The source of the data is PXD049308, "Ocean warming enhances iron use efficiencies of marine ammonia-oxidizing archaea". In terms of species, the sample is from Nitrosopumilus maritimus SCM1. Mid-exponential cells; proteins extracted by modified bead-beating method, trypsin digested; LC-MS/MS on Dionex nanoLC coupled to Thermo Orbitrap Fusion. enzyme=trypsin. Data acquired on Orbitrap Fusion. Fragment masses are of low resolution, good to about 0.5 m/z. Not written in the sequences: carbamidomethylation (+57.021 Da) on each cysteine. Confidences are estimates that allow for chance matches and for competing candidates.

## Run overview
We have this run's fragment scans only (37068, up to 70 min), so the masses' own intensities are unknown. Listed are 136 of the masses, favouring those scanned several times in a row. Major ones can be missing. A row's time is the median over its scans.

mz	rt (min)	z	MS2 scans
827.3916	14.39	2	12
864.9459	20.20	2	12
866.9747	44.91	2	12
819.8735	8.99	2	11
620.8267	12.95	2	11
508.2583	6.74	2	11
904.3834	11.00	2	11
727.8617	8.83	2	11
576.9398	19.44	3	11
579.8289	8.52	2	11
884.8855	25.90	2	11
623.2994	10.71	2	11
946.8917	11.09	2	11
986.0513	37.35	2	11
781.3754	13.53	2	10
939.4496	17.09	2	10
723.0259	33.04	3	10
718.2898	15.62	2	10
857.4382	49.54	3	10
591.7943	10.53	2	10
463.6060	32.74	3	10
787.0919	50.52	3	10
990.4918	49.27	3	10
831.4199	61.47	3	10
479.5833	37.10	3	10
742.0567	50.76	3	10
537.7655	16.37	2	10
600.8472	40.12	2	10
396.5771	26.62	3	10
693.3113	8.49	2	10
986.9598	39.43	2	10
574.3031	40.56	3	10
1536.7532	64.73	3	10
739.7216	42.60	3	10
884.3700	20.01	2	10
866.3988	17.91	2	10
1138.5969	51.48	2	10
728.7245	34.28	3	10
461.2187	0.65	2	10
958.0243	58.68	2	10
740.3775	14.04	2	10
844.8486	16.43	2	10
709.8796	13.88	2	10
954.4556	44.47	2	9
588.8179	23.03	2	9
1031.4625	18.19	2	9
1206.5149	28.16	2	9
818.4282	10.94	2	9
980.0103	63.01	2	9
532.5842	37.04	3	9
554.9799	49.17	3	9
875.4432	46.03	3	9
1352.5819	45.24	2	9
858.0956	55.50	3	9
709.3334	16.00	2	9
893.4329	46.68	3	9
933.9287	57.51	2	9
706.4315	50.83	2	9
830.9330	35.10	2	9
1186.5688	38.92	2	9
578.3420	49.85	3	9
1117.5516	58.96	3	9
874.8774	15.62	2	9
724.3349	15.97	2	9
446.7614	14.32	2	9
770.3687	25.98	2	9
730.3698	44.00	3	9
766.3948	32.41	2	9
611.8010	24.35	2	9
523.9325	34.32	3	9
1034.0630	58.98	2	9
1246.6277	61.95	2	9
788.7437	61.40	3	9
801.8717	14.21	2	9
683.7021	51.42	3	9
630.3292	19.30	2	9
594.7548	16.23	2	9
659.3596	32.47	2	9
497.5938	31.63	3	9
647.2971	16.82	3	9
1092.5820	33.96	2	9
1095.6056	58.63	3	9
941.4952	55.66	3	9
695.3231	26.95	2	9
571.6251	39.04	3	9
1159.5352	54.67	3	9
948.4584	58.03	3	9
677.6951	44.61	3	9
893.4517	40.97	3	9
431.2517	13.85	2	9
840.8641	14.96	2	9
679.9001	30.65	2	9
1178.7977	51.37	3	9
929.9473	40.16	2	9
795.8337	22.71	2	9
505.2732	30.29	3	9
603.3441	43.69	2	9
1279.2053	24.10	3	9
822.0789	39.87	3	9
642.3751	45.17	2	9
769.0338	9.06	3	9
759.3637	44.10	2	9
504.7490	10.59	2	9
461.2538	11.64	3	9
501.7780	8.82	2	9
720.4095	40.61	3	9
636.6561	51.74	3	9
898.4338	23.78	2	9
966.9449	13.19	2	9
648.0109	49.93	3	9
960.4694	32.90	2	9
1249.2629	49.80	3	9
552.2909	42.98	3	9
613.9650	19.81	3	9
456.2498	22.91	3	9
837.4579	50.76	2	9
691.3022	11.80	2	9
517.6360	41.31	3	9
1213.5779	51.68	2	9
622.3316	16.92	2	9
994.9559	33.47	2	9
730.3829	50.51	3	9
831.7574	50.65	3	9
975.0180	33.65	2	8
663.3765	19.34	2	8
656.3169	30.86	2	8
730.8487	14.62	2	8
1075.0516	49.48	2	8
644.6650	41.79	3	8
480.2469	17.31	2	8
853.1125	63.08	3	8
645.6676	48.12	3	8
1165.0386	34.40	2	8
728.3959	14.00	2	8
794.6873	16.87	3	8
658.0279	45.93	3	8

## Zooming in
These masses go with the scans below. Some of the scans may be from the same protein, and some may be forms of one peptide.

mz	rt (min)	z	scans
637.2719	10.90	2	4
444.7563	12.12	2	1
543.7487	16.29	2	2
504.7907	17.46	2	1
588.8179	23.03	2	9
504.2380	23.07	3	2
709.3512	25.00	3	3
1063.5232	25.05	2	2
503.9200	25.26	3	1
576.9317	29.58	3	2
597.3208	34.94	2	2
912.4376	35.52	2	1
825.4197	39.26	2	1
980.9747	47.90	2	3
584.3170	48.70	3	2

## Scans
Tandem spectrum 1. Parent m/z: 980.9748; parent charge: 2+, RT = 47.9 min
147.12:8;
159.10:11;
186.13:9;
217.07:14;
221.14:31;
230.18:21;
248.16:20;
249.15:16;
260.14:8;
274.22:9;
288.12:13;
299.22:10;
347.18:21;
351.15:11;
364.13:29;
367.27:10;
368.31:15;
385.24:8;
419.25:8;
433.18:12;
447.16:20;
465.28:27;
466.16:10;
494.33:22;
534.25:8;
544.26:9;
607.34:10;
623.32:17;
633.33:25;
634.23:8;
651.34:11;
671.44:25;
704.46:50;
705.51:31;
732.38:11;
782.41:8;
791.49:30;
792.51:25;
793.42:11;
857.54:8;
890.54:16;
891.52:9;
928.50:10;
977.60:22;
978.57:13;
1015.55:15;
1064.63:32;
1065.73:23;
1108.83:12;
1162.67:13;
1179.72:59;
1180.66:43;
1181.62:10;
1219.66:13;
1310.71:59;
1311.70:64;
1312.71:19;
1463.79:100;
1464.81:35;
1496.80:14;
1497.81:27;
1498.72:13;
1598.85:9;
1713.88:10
Hits: {"TFDTWMDSSVSPLFVTK": "high, 99%"}
Ions assigned: 147.12 -> y(1), 159.10 -> imm W, 221.14 -> a(2), 230.18 -> y(2)-H2O, 248.16 -> y(2), 249.15 -> b(2), 347.18 -> y(3), 364.13 -> b(3), 447.16 -> b(4)-H2O, 465.28 -> b(4), 466.16 -> b(4) M+1, 494.33 -> y(4), 607.34 -> y(5), 623.32 -> a(5), 633.33 -> b(5)-H2O, 634.23 -> b(5)-H2O M+1, 651.34 -> b(5), 704.46 -> y(6), 782.41 -> b(6), 791.49 -> y(7), 890.54 -> y(8), 891.52 -> y(8) M+1, 977.60 -> y(9), 978.57 -> y(9) M+1, 1064.63 -> y(10), 1065.73 -> y(10) M+1, 1162.67 -> y(11)-NH3, 1179.72 -> y(11), 1180.66 -> y(11) M+1, 1310.71 -> y(12), 1496.80 -> y(13), 1713.88 -> b(15)

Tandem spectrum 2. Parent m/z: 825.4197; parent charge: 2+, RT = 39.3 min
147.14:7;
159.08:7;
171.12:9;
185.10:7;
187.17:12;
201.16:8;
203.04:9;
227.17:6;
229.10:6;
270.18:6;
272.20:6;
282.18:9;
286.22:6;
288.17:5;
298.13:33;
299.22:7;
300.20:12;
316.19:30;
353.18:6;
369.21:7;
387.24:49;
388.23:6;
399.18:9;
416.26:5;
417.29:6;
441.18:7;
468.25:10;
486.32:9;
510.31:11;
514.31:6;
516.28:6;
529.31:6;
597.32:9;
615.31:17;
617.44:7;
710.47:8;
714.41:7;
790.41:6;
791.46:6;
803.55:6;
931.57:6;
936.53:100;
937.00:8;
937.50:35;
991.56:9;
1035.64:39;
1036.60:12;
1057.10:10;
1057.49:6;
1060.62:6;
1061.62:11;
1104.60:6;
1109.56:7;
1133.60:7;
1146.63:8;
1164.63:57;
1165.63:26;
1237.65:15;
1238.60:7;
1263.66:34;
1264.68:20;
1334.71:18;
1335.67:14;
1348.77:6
Hits: {"DSIAVEVPESLSEFK": "high, 99%"}
Ions assigned: 147.14 -> y(1), 185.10 -> b(2)-H2O, 203.04 -> b(2), 288.17 -> a(3), 298.13 -> b(3)-H2O, 316.19 -> b(3), 369.21 -> b(4)-H2O, 387.24 -> b(4), 388.23 -> b(4) M+1, 468.25 -> b(5)-H2O, 486.32 -> b(5), 510.31 -> y(4), 597.32 -> b(6)-H2O, 615.31 -> b(6), 710.47 -> y(6), 714.41 -> b(7), 936.53 -> y(8), 1035.64 -> y(9), 1036.60 -> y(9) M+1, 1146.63 -> y(10)-H2O, 1164.63 -> y(10), 1165.63 -> y(10) M+1, 1263.66 -> y(11), 1264.68 -> y(11) M+1, 1334.71 -> y(12), 1335.67 -> y(12) M+1

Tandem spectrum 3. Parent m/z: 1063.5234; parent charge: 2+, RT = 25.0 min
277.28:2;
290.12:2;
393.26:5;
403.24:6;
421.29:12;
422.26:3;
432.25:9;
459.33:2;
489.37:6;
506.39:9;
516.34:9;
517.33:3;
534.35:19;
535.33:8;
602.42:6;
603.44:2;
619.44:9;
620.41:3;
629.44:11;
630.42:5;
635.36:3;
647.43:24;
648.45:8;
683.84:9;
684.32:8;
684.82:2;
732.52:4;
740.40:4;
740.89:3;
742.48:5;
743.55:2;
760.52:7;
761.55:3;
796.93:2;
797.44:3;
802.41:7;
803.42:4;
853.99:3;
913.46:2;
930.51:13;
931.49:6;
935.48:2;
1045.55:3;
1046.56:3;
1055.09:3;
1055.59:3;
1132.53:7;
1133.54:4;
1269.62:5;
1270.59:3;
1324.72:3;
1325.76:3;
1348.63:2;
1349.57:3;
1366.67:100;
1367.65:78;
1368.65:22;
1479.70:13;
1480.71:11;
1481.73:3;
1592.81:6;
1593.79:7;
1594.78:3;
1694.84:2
Hits: {"IGSYILLPHSDQPSGEPCR": "high, 99%"}
Ions assigned: 393.26 -> a(4), 403.24 -> b(4)-H2O, 421.29 -> b(4), 422.26 -> b(4) M+1, 432.25 -> y(3), 506.39 -> a(5), 516.34 -> b(5)-H2O, 534.35 -> b(5), 535.33 -> b(5) M+1, 619.44 -> a(6), 629.44 -> b(6)-H2O, 635.36 -> y(11)^2, 647.43 -> b(6), 648.45 -> b(6) M+1, 683.84 -> y(12)^2, 732.52 -> a(7), 740.40 -> y(13)^2, 742.48 -> b(7)-H2O, 743.55 -> b(7)-H2O M+1, 760.52 -> b(7), 761.55 -> b(7) M+1, 796.93 -> y(14)^2, 802.41 -> y(7), 803.42 -> y(7) M+1, 913.46 -> y(8)-NH3, 930.51 -> y(8), 931.49 -> y(8) M+1, 1045.55 -> y(9), 1132.53 -> y(10), 1133.54 -> y(10) M+1, 1269.62 -> y(11), 1270.59 -> y(11) M+1, 1324.72 -> b(12), 1325.76 -> b(12) M+1, 1348.63 -> y(12)-H2O, 1349.57 -> y(12)-NH3, 1366.67 -> y(12), 1367.65 -> y(12) M+1, 1479.70 -> y(13), 1480.71 -> y(13) M+1, 1592.81 -> y(14), 1593.79 -> y(14) M+1, 1694.84 -> b(16)

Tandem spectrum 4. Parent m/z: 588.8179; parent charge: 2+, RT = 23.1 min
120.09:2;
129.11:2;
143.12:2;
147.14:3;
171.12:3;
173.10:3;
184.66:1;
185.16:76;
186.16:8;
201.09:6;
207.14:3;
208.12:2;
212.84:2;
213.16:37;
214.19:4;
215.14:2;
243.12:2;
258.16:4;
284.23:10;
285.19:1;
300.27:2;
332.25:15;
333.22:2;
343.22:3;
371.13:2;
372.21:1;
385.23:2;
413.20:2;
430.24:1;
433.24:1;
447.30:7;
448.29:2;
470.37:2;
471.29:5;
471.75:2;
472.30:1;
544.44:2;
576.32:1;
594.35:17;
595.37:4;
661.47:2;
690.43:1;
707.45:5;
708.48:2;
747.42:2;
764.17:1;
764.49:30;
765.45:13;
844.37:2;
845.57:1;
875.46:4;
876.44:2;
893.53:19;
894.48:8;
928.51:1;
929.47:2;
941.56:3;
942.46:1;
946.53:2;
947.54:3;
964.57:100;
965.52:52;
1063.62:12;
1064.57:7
Hits: {"IVAEGIFDGQK": "high, 99%"}
Ions assigned: 129.11 -> y(1)-H2O, 147.14 -> y(1), 185.16 -> a(2), 213.16 -> b(2), 258.16 -> y(2)-NH3, 284.23 -> b(3), 332.25 -> y(3), 447.30 -> y(4), 448.29 -> y(4) M+1, 470.37 -> b(5), 594.35 -> y(5), 595.37 -> y(5) M+1, 707.45 -> y(6), 708.48 -> y(6) M+1, 764.49 -> y(7), 765.45 -> y(7) M+1, 875.46 -> y(8)-H2O, 893.53 -> y(8), 894.48 -> y(8) M+1, 946.53 -> y(9)-H2O, 947.54 -> y(9)-NH3, 964.57 -> y(9), 965.52 -> y(9) M+1, 1063.62 -> y(10), 1064.57 -> y(10) M+1

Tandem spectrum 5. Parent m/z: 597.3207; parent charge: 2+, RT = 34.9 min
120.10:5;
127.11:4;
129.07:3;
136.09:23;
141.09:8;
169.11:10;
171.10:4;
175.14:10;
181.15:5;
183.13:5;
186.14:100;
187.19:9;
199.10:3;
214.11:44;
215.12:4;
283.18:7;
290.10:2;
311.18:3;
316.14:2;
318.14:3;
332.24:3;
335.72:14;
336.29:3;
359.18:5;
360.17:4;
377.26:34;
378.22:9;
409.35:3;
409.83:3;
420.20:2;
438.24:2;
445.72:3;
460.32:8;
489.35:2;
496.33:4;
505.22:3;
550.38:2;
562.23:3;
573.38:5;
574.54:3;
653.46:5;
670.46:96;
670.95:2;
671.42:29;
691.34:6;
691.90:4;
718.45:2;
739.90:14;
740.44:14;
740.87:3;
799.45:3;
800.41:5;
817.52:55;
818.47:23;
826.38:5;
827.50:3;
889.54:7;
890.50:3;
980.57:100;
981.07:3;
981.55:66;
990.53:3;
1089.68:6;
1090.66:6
Hits: {"NVYFPIGIDR": "high, 99%"}
Ions assigned: 120.10 -> imm F, 136.09 -> imm Y, 175.14 -> y(1), 186.14 -> a(2), 214.11 -> b(2), 290.10 -> y(2), 335.72 -> y(6)^2, 359.18 -> b(3)-H2O, 377.26 -> b(3), 378.22 -> b(3) M+1, 409.35 -> y(7)^2, 460.32 -> y(4), 496.33 -> a(4), 573.38 -> y(5), 653.46 -> y(6)-NH3, 670.46 -> y(6), 799.45 -> y(7)-H2O, 800.41 -> y(7)-NH3, 817.52 -> y(7), 818.47 -> y(7) M+1, 980.57 -> y(8)

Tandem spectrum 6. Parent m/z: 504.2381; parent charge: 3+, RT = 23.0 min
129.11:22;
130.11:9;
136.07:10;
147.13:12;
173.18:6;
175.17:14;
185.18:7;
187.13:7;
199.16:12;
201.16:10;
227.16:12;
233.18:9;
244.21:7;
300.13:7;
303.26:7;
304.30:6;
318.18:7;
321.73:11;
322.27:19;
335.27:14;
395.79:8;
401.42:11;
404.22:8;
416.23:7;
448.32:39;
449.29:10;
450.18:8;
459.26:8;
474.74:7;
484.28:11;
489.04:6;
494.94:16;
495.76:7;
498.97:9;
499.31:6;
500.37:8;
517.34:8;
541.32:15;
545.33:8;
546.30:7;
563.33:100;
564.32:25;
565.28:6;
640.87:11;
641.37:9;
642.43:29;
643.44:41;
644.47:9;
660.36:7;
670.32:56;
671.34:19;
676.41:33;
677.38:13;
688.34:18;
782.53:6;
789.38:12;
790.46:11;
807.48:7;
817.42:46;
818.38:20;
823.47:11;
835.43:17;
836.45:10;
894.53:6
Hits: {"ETDRGEFLDLCR": "high, 99%"}
Ions assigned: 175.17 -> y(1), 335.27 -> y(2), 448.32 -> y(3), 449.29 -> y(3) M+1, 474.74 -> b(8)^2, 484.28 -> b(4)-H2O, 541.32 -> b(5)-H2O, 545.33 -> y(4)-H2O, 563.33 -> y(4), 564.32 -> y(4) M+1, 640.87 -> y(10)^2, 670.32 -> b(6)-H2O, 671.34 -> b(6)-H2O M+1, 676.41 -> y(5), 677.38 -> y(5) M+1, 688.34 -> b(6), 817.42 -> b(7)-H2O, 818.38 -> b(7)-H2O M+1, 823.47 -> y(6), 835.43 -> b(7), 836.45 -> b(7) M+1

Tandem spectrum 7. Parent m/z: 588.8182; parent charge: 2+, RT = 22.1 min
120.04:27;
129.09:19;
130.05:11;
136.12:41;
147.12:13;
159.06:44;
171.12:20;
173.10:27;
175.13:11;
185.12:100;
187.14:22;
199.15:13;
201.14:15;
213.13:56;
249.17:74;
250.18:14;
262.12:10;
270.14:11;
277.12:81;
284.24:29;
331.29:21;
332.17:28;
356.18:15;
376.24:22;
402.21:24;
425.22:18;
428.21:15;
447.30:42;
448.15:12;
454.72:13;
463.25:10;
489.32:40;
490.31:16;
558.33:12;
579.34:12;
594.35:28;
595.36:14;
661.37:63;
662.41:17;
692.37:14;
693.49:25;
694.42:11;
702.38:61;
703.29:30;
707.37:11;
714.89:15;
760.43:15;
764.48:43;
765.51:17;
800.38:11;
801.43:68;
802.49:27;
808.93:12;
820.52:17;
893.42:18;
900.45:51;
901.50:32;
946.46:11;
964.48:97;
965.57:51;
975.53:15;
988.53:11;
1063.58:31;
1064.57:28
The same precursor as scan 4. Recurring here: that scan's y(3), y(4), y(5), y(6), y(7), y(8), y(9) and y(10).
Hits: {"IVAEGIFDGQK": "high, 99%"}
Ions assigned: 120.04 -> imm F, 147.12 -> y(1), 185.12 -> a(2), 213.13 -> b(2), 284.24 -> b(3), 332.17 -> y(3), 447.30 -> y(4), 448.15 -> y(4) M+1, 594.35 -> y(5), 595.36 -> y(5) M+1, 707.37 -> y(6), 764.48 -> y(7), 765.51 -> y(7) M+1, 893.42 -> y(8), 946.46 -> y(9)-H2O, 964.48 -> y(9), 965.57 -> y(9) M+1, 1063.58 -> y(10)

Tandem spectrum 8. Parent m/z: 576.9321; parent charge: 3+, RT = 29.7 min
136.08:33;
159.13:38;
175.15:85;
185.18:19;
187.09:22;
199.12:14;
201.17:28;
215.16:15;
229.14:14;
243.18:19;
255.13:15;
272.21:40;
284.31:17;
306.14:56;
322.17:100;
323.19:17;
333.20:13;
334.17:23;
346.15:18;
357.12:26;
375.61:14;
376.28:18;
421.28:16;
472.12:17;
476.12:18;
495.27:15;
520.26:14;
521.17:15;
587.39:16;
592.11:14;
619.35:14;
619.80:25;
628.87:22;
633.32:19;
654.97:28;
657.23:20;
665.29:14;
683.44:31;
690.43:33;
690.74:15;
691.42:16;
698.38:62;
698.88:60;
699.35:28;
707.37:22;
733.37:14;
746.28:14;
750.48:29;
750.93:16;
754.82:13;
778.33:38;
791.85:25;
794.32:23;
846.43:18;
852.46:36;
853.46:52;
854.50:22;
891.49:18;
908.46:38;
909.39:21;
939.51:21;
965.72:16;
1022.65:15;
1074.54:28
Hits: {"FWSASEINHGYDFR": "high, 99%"}
Ions assigned: 136.08 -> imm Y, 159.13 -> imm W, 175.15 -> y(1), 306.14 -> a(2), 322.17 -> y(2), 334.17 -> b(2), 421.28 -> b(3), 619.35 -> y(10)^2, 654.97 -> y(11)^2, 657.23 -> y(5), 698.38 -> y(12)^2, 778.33 -> b(13)^2, 791.85 -> y(13)^2, 794.32 -> y(6), 908.46 -> y(7), 909.39 -> y(7) M+1

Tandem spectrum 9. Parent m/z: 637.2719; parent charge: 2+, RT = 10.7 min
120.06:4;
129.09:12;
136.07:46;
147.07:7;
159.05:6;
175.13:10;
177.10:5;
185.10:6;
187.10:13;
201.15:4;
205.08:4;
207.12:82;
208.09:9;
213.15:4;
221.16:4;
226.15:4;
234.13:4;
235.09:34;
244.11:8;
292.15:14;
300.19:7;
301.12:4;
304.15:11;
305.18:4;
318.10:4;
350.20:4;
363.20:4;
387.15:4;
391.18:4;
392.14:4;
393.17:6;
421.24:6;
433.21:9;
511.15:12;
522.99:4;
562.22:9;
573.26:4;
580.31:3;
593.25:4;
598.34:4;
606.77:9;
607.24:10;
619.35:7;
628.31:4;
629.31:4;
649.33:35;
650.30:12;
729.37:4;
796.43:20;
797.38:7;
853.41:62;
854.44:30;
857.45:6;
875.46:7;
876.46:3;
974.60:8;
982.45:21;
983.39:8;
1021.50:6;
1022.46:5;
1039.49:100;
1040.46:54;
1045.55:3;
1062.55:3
Hits: {"AYGEGFSEEER": "high, 99%"}
Ions assigned: 120.06 -> imm F, 136.07 -> imm Y, 175.13 -> y(1), 207.12 -> a(2), 235.09 -> b(2), 292.15 -> b(3), 304.15 -> y(2), 393.17 -> a(4), 421.24 -> b(4), 433.21 -> y(3), 562.22 -> y(4), 607.24 -> b(6)-H2O, 628.31 -> parent-H2O^2, 649.33 -> y(5), 650.30 -> y(5) M+1, 796.43 -> y(6), 797.38 -> y(6) M+1, 853.41 -> y(7), 854.44 -> y(7) M+1, 982.45 -> y(8), 983.39 -> y(8) M+1, 1021.50 -> y(9)-H2O, 1039.49 -> y(9), 1040.46 -> y(9) M+1

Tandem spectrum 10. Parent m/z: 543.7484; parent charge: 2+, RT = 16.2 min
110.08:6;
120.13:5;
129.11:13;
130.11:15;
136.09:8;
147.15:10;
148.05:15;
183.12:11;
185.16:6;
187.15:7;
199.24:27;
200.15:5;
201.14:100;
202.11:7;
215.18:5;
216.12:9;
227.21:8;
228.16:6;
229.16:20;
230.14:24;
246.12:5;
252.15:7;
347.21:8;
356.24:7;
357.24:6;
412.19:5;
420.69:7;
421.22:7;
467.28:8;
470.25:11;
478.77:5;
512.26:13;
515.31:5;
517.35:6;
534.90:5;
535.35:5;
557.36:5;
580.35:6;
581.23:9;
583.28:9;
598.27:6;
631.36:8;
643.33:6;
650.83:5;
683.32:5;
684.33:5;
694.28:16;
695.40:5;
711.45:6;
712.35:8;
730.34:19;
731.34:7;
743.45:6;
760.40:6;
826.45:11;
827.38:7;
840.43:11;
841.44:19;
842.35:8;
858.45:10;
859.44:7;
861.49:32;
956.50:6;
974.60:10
Hits: {"DLQSMHNLE": "high, 99%"}
Ions assigned: 110.08 -> imm H, 130.11 -> y(1)-H2O, 148.05 -> y(1), 201.14 -> a(2), 229.16 -> b(2), 470.25 -> b(8)^2, 512.26 -> y(4), 534.90 -> parent-H2O^2, 557.36 -> b(5)-H2O, 643.33 -> y(5), 684.33 -> a(6), 694.28 -> b(6)-H2O, 712.35 -> b(6), 730.34 -> y(6), 731.34 -> y(6) M+1, 826.45 -> b(7), 827.38 -> b(7) M+1, 840.43 -> y(7)-H2O, 841.44 -> y(7)-NH3, 842.35 -> y(7)-NH3 M+1, 858.45 -> y(7), 859.44 -> y(7) M+1

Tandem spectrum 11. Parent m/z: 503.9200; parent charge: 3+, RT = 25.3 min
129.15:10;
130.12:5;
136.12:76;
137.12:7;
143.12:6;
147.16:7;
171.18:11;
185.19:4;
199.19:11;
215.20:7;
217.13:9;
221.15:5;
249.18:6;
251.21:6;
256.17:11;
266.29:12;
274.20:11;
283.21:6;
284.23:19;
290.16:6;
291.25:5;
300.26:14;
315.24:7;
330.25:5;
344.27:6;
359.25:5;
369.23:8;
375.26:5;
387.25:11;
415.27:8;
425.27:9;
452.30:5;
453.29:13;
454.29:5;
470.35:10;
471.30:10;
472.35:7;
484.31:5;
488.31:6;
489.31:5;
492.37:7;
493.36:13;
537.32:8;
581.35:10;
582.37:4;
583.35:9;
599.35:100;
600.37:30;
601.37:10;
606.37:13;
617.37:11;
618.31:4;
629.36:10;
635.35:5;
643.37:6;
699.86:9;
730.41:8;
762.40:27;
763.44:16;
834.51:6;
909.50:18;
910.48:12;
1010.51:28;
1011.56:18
Hits: {"LGSEITFYPSMHK": "high, 99%"}
Ions assigned: 129.15 -> y(1)-H2O, 136.12 -> imm Y, 147.16 -> y(1), 171.18 -> b(2), 266.29 -> y(2)-H2O, 284.23 -> y(2), 300.26 -> y(5)^2, 359.25 -> a(4), 369.23 -> b(4)-H2O, 387.25 -> b(4), 415.27 -> y(3), 484.31 -> y(4)-H2O, 581.35 -> y(5)-H2O, 583.35 -> b(6)-H2O, 599.35 -> y(5), 600.37 -> y(5) M+1, 730.41 -> b(7)-H2O, 762.40 -> y(6), 763.44 -> y(6) M+1, 909.50 -> y(7), 910.48 -> y(7) M+1, 1010.51 -> y(8), 1011.56 -> y(8) M+1

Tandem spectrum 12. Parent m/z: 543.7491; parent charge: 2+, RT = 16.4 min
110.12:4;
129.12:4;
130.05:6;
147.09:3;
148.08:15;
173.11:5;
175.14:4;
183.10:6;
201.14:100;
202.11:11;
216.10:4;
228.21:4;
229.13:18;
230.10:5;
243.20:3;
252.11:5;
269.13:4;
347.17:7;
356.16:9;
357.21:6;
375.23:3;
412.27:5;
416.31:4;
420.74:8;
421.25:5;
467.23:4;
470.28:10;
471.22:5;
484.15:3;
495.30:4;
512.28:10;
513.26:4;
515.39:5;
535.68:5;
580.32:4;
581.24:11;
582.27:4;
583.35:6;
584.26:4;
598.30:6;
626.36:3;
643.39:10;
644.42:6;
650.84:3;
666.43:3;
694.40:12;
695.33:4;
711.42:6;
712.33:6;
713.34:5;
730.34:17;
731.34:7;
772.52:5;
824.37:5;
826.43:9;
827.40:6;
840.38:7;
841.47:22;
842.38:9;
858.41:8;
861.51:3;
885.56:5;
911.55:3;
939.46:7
Same precursor as scan 10 and at about the same time. Shared peaks include that scan's b(2), b(7), b(8)^2, y(1), y(4), y(5), y(6) and y(7).
Hits: {"DLQSMHNLE": "high, 99%"}
Ions assigned: 110.12 -> imm H, 130.05 -> y(1)-H2O, 148.08 -> y(1), 201.14 -> a(2), 229.13 -> b(2), 243.20 -> y(2)-H2O, 375.23 -> y(3), 420.74 -> y(7)-H2O^2, 470.28 -> b(8)^2, 495.30 -> y(4)-NH3, 512.28 -> y(4), 513.26 -> y(4) M+1, 626.36 -> y(5)-NH3, 643.39 -> y(5), 694.40 -> b(6)-H2O, 730.34 -> y(6), 731.34 -> y(6) M+1, 826.43 -> b(7), 827.40 -> b(7) M+1, 840.38 -> y(7)-H2O, 841.47 -> y(7)-NH3, 842.38 -> y(7)-NH3 M+1, 858.41 -> y(7), 939.46 -> b(8)

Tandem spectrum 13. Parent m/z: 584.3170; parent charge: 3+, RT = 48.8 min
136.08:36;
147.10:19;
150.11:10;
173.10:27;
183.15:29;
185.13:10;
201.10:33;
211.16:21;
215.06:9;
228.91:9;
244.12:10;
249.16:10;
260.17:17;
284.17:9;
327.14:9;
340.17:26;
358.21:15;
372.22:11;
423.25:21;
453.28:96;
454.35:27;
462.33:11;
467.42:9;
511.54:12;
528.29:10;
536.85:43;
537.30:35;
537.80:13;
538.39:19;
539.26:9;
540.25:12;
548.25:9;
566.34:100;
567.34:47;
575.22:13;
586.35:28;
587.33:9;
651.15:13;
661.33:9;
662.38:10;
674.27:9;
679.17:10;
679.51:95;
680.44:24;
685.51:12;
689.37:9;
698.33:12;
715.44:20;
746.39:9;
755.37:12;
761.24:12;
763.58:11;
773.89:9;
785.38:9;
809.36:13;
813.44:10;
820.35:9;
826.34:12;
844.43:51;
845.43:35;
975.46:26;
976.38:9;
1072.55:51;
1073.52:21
Hits: {"IPIEIIPMEEYYLK": "high, 99%"}
Ions assigned: 136.08 -> imm Y, 147.10 -> y(1), 183.15 -> a(2), 211.16 -> b(2), 260.17 -> y(2), 358.21 -> y(5)^2, 423.25 -> y(3), 453.28 -> b(4), 536.85 -> y(8)^2, 566.34 -> b(5), 567.34 -> b(5) M+1, 586.35 -> y(4), 587.33 -> y(4) M+1, 679.51 -> b(6), 680.44 -> b(6) M+1, 698.33 -> y(5)-NH3, 715.44 -> y(5), 746.39 -> b(12)^2, 844.43 -> y(6), 845.43 -> y(6) M+1, 975.46 -> y(7), 976.38 -> y(7) M+1, 1072.55 -> y(8), 1073.52 -> y(8) M+1

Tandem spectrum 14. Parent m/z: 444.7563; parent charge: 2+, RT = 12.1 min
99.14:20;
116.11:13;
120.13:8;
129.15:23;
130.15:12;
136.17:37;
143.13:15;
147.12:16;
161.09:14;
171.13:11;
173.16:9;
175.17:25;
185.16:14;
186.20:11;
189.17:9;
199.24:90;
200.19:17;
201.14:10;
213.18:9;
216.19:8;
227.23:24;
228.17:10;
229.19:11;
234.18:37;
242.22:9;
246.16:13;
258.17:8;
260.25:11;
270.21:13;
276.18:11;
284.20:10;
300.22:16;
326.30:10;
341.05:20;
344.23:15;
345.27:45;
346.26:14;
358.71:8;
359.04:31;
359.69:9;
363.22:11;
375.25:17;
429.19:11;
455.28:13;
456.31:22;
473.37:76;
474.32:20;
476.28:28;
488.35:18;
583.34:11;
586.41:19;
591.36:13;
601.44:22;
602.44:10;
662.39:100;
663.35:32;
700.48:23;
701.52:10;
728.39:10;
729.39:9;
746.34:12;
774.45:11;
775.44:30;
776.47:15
Hits: {"IIADLESK": "high, 99%"}
Ions assigned: 129.15 -> y(1)-H2O, 147.12 -> y(1), 199.24 -> a(2), 216.19 -> y(2)-H2O, 227.23 -> b(2), 234.18 -> y(2), 270.21 -> a(3), 363.22 -> y(3), 476.28 -> y(4), 591.36 -> y(5), 662.39 -> y(6), 663.35 -> y(6) M+1, 775.44 -> y(7), 776.47 -> y(7) M+1

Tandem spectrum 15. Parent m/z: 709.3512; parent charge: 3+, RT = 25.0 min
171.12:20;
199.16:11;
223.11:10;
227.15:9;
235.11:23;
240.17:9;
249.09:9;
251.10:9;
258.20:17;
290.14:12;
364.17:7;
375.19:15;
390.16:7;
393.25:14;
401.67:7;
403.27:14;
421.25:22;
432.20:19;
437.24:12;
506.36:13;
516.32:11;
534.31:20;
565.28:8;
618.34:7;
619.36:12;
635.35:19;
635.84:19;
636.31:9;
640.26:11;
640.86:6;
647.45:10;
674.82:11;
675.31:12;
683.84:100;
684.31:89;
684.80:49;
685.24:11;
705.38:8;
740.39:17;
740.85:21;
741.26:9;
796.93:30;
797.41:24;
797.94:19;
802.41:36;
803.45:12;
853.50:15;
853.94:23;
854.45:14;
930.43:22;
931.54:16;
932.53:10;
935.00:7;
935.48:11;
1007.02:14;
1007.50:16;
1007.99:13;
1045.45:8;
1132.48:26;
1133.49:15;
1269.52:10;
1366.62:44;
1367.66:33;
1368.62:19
Same neutral mass as scan 3, at another charge and at about the same time. Shared peaks include that scan's y(9), y(10), y(11), y(11)^2, y(12), y(12)^2, y(13)^2 and y(14)^2.
Hits: {"IGSYILLPHSDQPSGEPCR": "high, 99%"}
Ions assigned: 171.12 -> b(2), 240.17 -> b(3)-H2O, 258.20 -> b(3), 393.25 -> a(4), 401.67 -> y(7)^2, 403.27 -> b(4)-H2O, 421.25 -> b(4), 432.20 -> y(3), 506.36 -> a(5), 516.32 -> b(5)-H2O, 534.31 -> b(5), 618.34 -> y(5), 619.36 -> a(6), 635.35 -> y(11)^2, 647.45 -> b(6), 674.82 -> y(12)-H2O^2, 683.84 -> y(12)^2, 705.38 -> y(6), 740.39 -> y(13)^2, 796.93 -> y(14)^2, 802.41 -> y(7), 803.45 -> y(7) M+1, 853.50 -> y(15)^2, 930.43 -> y(8), 931.54 -> y(8) M+1, 935.00 -> y(16)^2, 1007.02 -> y(18)^2, 1045.45 -> y(9), 1132.48 -> y(10), 1133.49 -> y(10) M+1, 1269.52 -> y(11), 1366.62 -> y(12), 1367.66 -> y(12) M+1

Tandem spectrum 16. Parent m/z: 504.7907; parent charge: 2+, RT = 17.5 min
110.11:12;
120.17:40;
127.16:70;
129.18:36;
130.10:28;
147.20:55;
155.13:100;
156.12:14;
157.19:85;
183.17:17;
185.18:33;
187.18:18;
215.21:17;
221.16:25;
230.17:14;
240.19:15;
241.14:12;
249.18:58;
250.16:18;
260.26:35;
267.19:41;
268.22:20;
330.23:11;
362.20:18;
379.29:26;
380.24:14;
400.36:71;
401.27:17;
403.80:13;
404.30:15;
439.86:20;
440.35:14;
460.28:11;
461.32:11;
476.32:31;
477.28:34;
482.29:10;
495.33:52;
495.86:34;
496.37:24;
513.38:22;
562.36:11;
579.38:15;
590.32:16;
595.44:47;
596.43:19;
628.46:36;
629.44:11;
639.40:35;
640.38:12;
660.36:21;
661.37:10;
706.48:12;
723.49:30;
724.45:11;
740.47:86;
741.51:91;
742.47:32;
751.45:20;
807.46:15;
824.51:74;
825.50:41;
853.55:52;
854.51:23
Hits: {"ALTQSTFIK": "high, 99%"}
Ions assigned: 120.17 -> imm F, 129.18 -> y(1)-H2O, 147.20 -> y(1), 157.19 -> a(2), 185.18 -> b(2), 260.26 -> y(2), 495.86 -> parent-H2O^2, 595.44 -> y(5), 596.43 -> y(5) M+1, 706.48 -> y(6)-NH3, 723.49 -> y(6), 724.45 -> y(6) M+1, 807.46 -> y(7)-NH3, 824.51 -> y(7), 825.50 -> y(7) M+1

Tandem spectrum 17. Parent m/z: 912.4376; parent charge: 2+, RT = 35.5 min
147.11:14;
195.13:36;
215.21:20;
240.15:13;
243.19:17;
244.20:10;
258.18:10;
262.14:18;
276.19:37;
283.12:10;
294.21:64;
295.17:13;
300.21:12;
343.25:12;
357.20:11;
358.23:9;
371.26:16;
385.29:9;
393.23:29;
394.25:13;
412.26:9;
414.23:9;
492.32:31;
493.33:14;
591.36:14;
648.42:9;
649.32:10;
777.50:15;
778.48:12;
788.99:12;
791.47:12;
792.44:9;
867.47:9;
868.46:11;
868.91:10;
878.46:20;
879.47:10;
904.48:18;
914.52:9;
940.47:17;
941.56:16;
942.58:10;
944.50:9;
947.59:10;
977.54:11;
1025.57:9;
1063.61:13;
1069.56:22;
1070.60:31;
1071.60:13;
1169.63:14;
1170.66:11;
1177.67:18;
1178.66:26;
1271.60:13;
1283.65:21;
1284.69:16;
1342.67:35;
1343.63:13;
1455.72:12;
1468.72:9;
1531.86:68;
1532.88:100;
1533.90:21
Hits: {"LENGQNVEYWVVMDK": "high, 99%"}
Ions assigned: 147.11 -> y(1), 215.21 -> a(2), 243.19 -> b(2), 262.14 -> y(2), 357.20 -> b(3), 393.23 -> y(3), 414.23 -> b(4), 492.32 -> y(4), 493.33 -> y(4) M+1, 591.36 -> y(5), 777.50 -> y(6), 791.47 -> y(13)^2, 867.47 -> b(8)-NH3, 940.47 -> y(7), 1069.56 -> y(8)

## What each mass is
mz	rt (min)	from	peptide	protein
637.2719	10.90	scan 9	AYGEGFSEEER	Valine--tRNA ligase (A9A4R9)
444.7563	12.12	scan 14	IIADLESK	Valine--tRNA ligase (A9A4R9)
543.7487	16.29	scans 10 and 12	DLQSMHNLE	Valine--tRNA ligase (A9A4R9)
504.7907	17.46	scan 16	ALTQSTFIK	Valine--tRNA ligase (A9A4R9)
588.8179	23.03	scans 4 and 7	IVAEGIFDGQK	eif5a
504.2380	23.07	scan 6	ETDRGEFLDLCR	Valine--tRNA ligase (A9A4R9)
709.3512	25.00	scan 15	IGSYILLPHSDQPSGEPCR	eif5a
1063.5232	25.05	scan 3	IGSYILLPHSDQPSGEPCR	eif5a
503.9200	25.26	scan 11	LGSEITFYPSMHK	Valine--tRNA ligase (A9A4R9)
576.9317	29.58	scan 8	FWSASEINHGYDFR	Valine--tRNA ligase (A9A4R9)
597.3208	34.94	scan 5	NVYFPIGIDR	Valine--tRNA ligase (A9A4R9)
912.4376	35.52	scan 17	LENGQNVEYWVVMDK	eif5a
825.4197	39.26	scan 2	DSIAVEVPESLSEFK	Valine--tRNA ligase (A9A4R9)
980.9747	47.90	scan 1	TFDTWMDSSVSPLFVTK	Valine--tRNA ligase (A9A4R9)
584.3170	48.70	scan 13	IPIEIIPMEEYYLK	Valine--tRNA ligase (A9A4R9)

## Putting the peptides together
- Scans 1, 2, 5, 6, 8, 9, 10, 11, 12, 13, 14 and 16: 11 peptides of Valine--tRNA ligase (Nmar_1477, A9A4R9). These scans cover residues 75-84, 103-114, 150-158, 319-326, 347-360, 371-383, 455-471, 556-569, 657-667, 747-761 and 763-771 of its 771 residues.
- Scans 3, 4, 7, 15 and 17: 3 peptides of Translation initiation factor 5A (eif5a, A9A212). These scans cover residues 12-30, 49-59 and 114-128 of its 136 residues.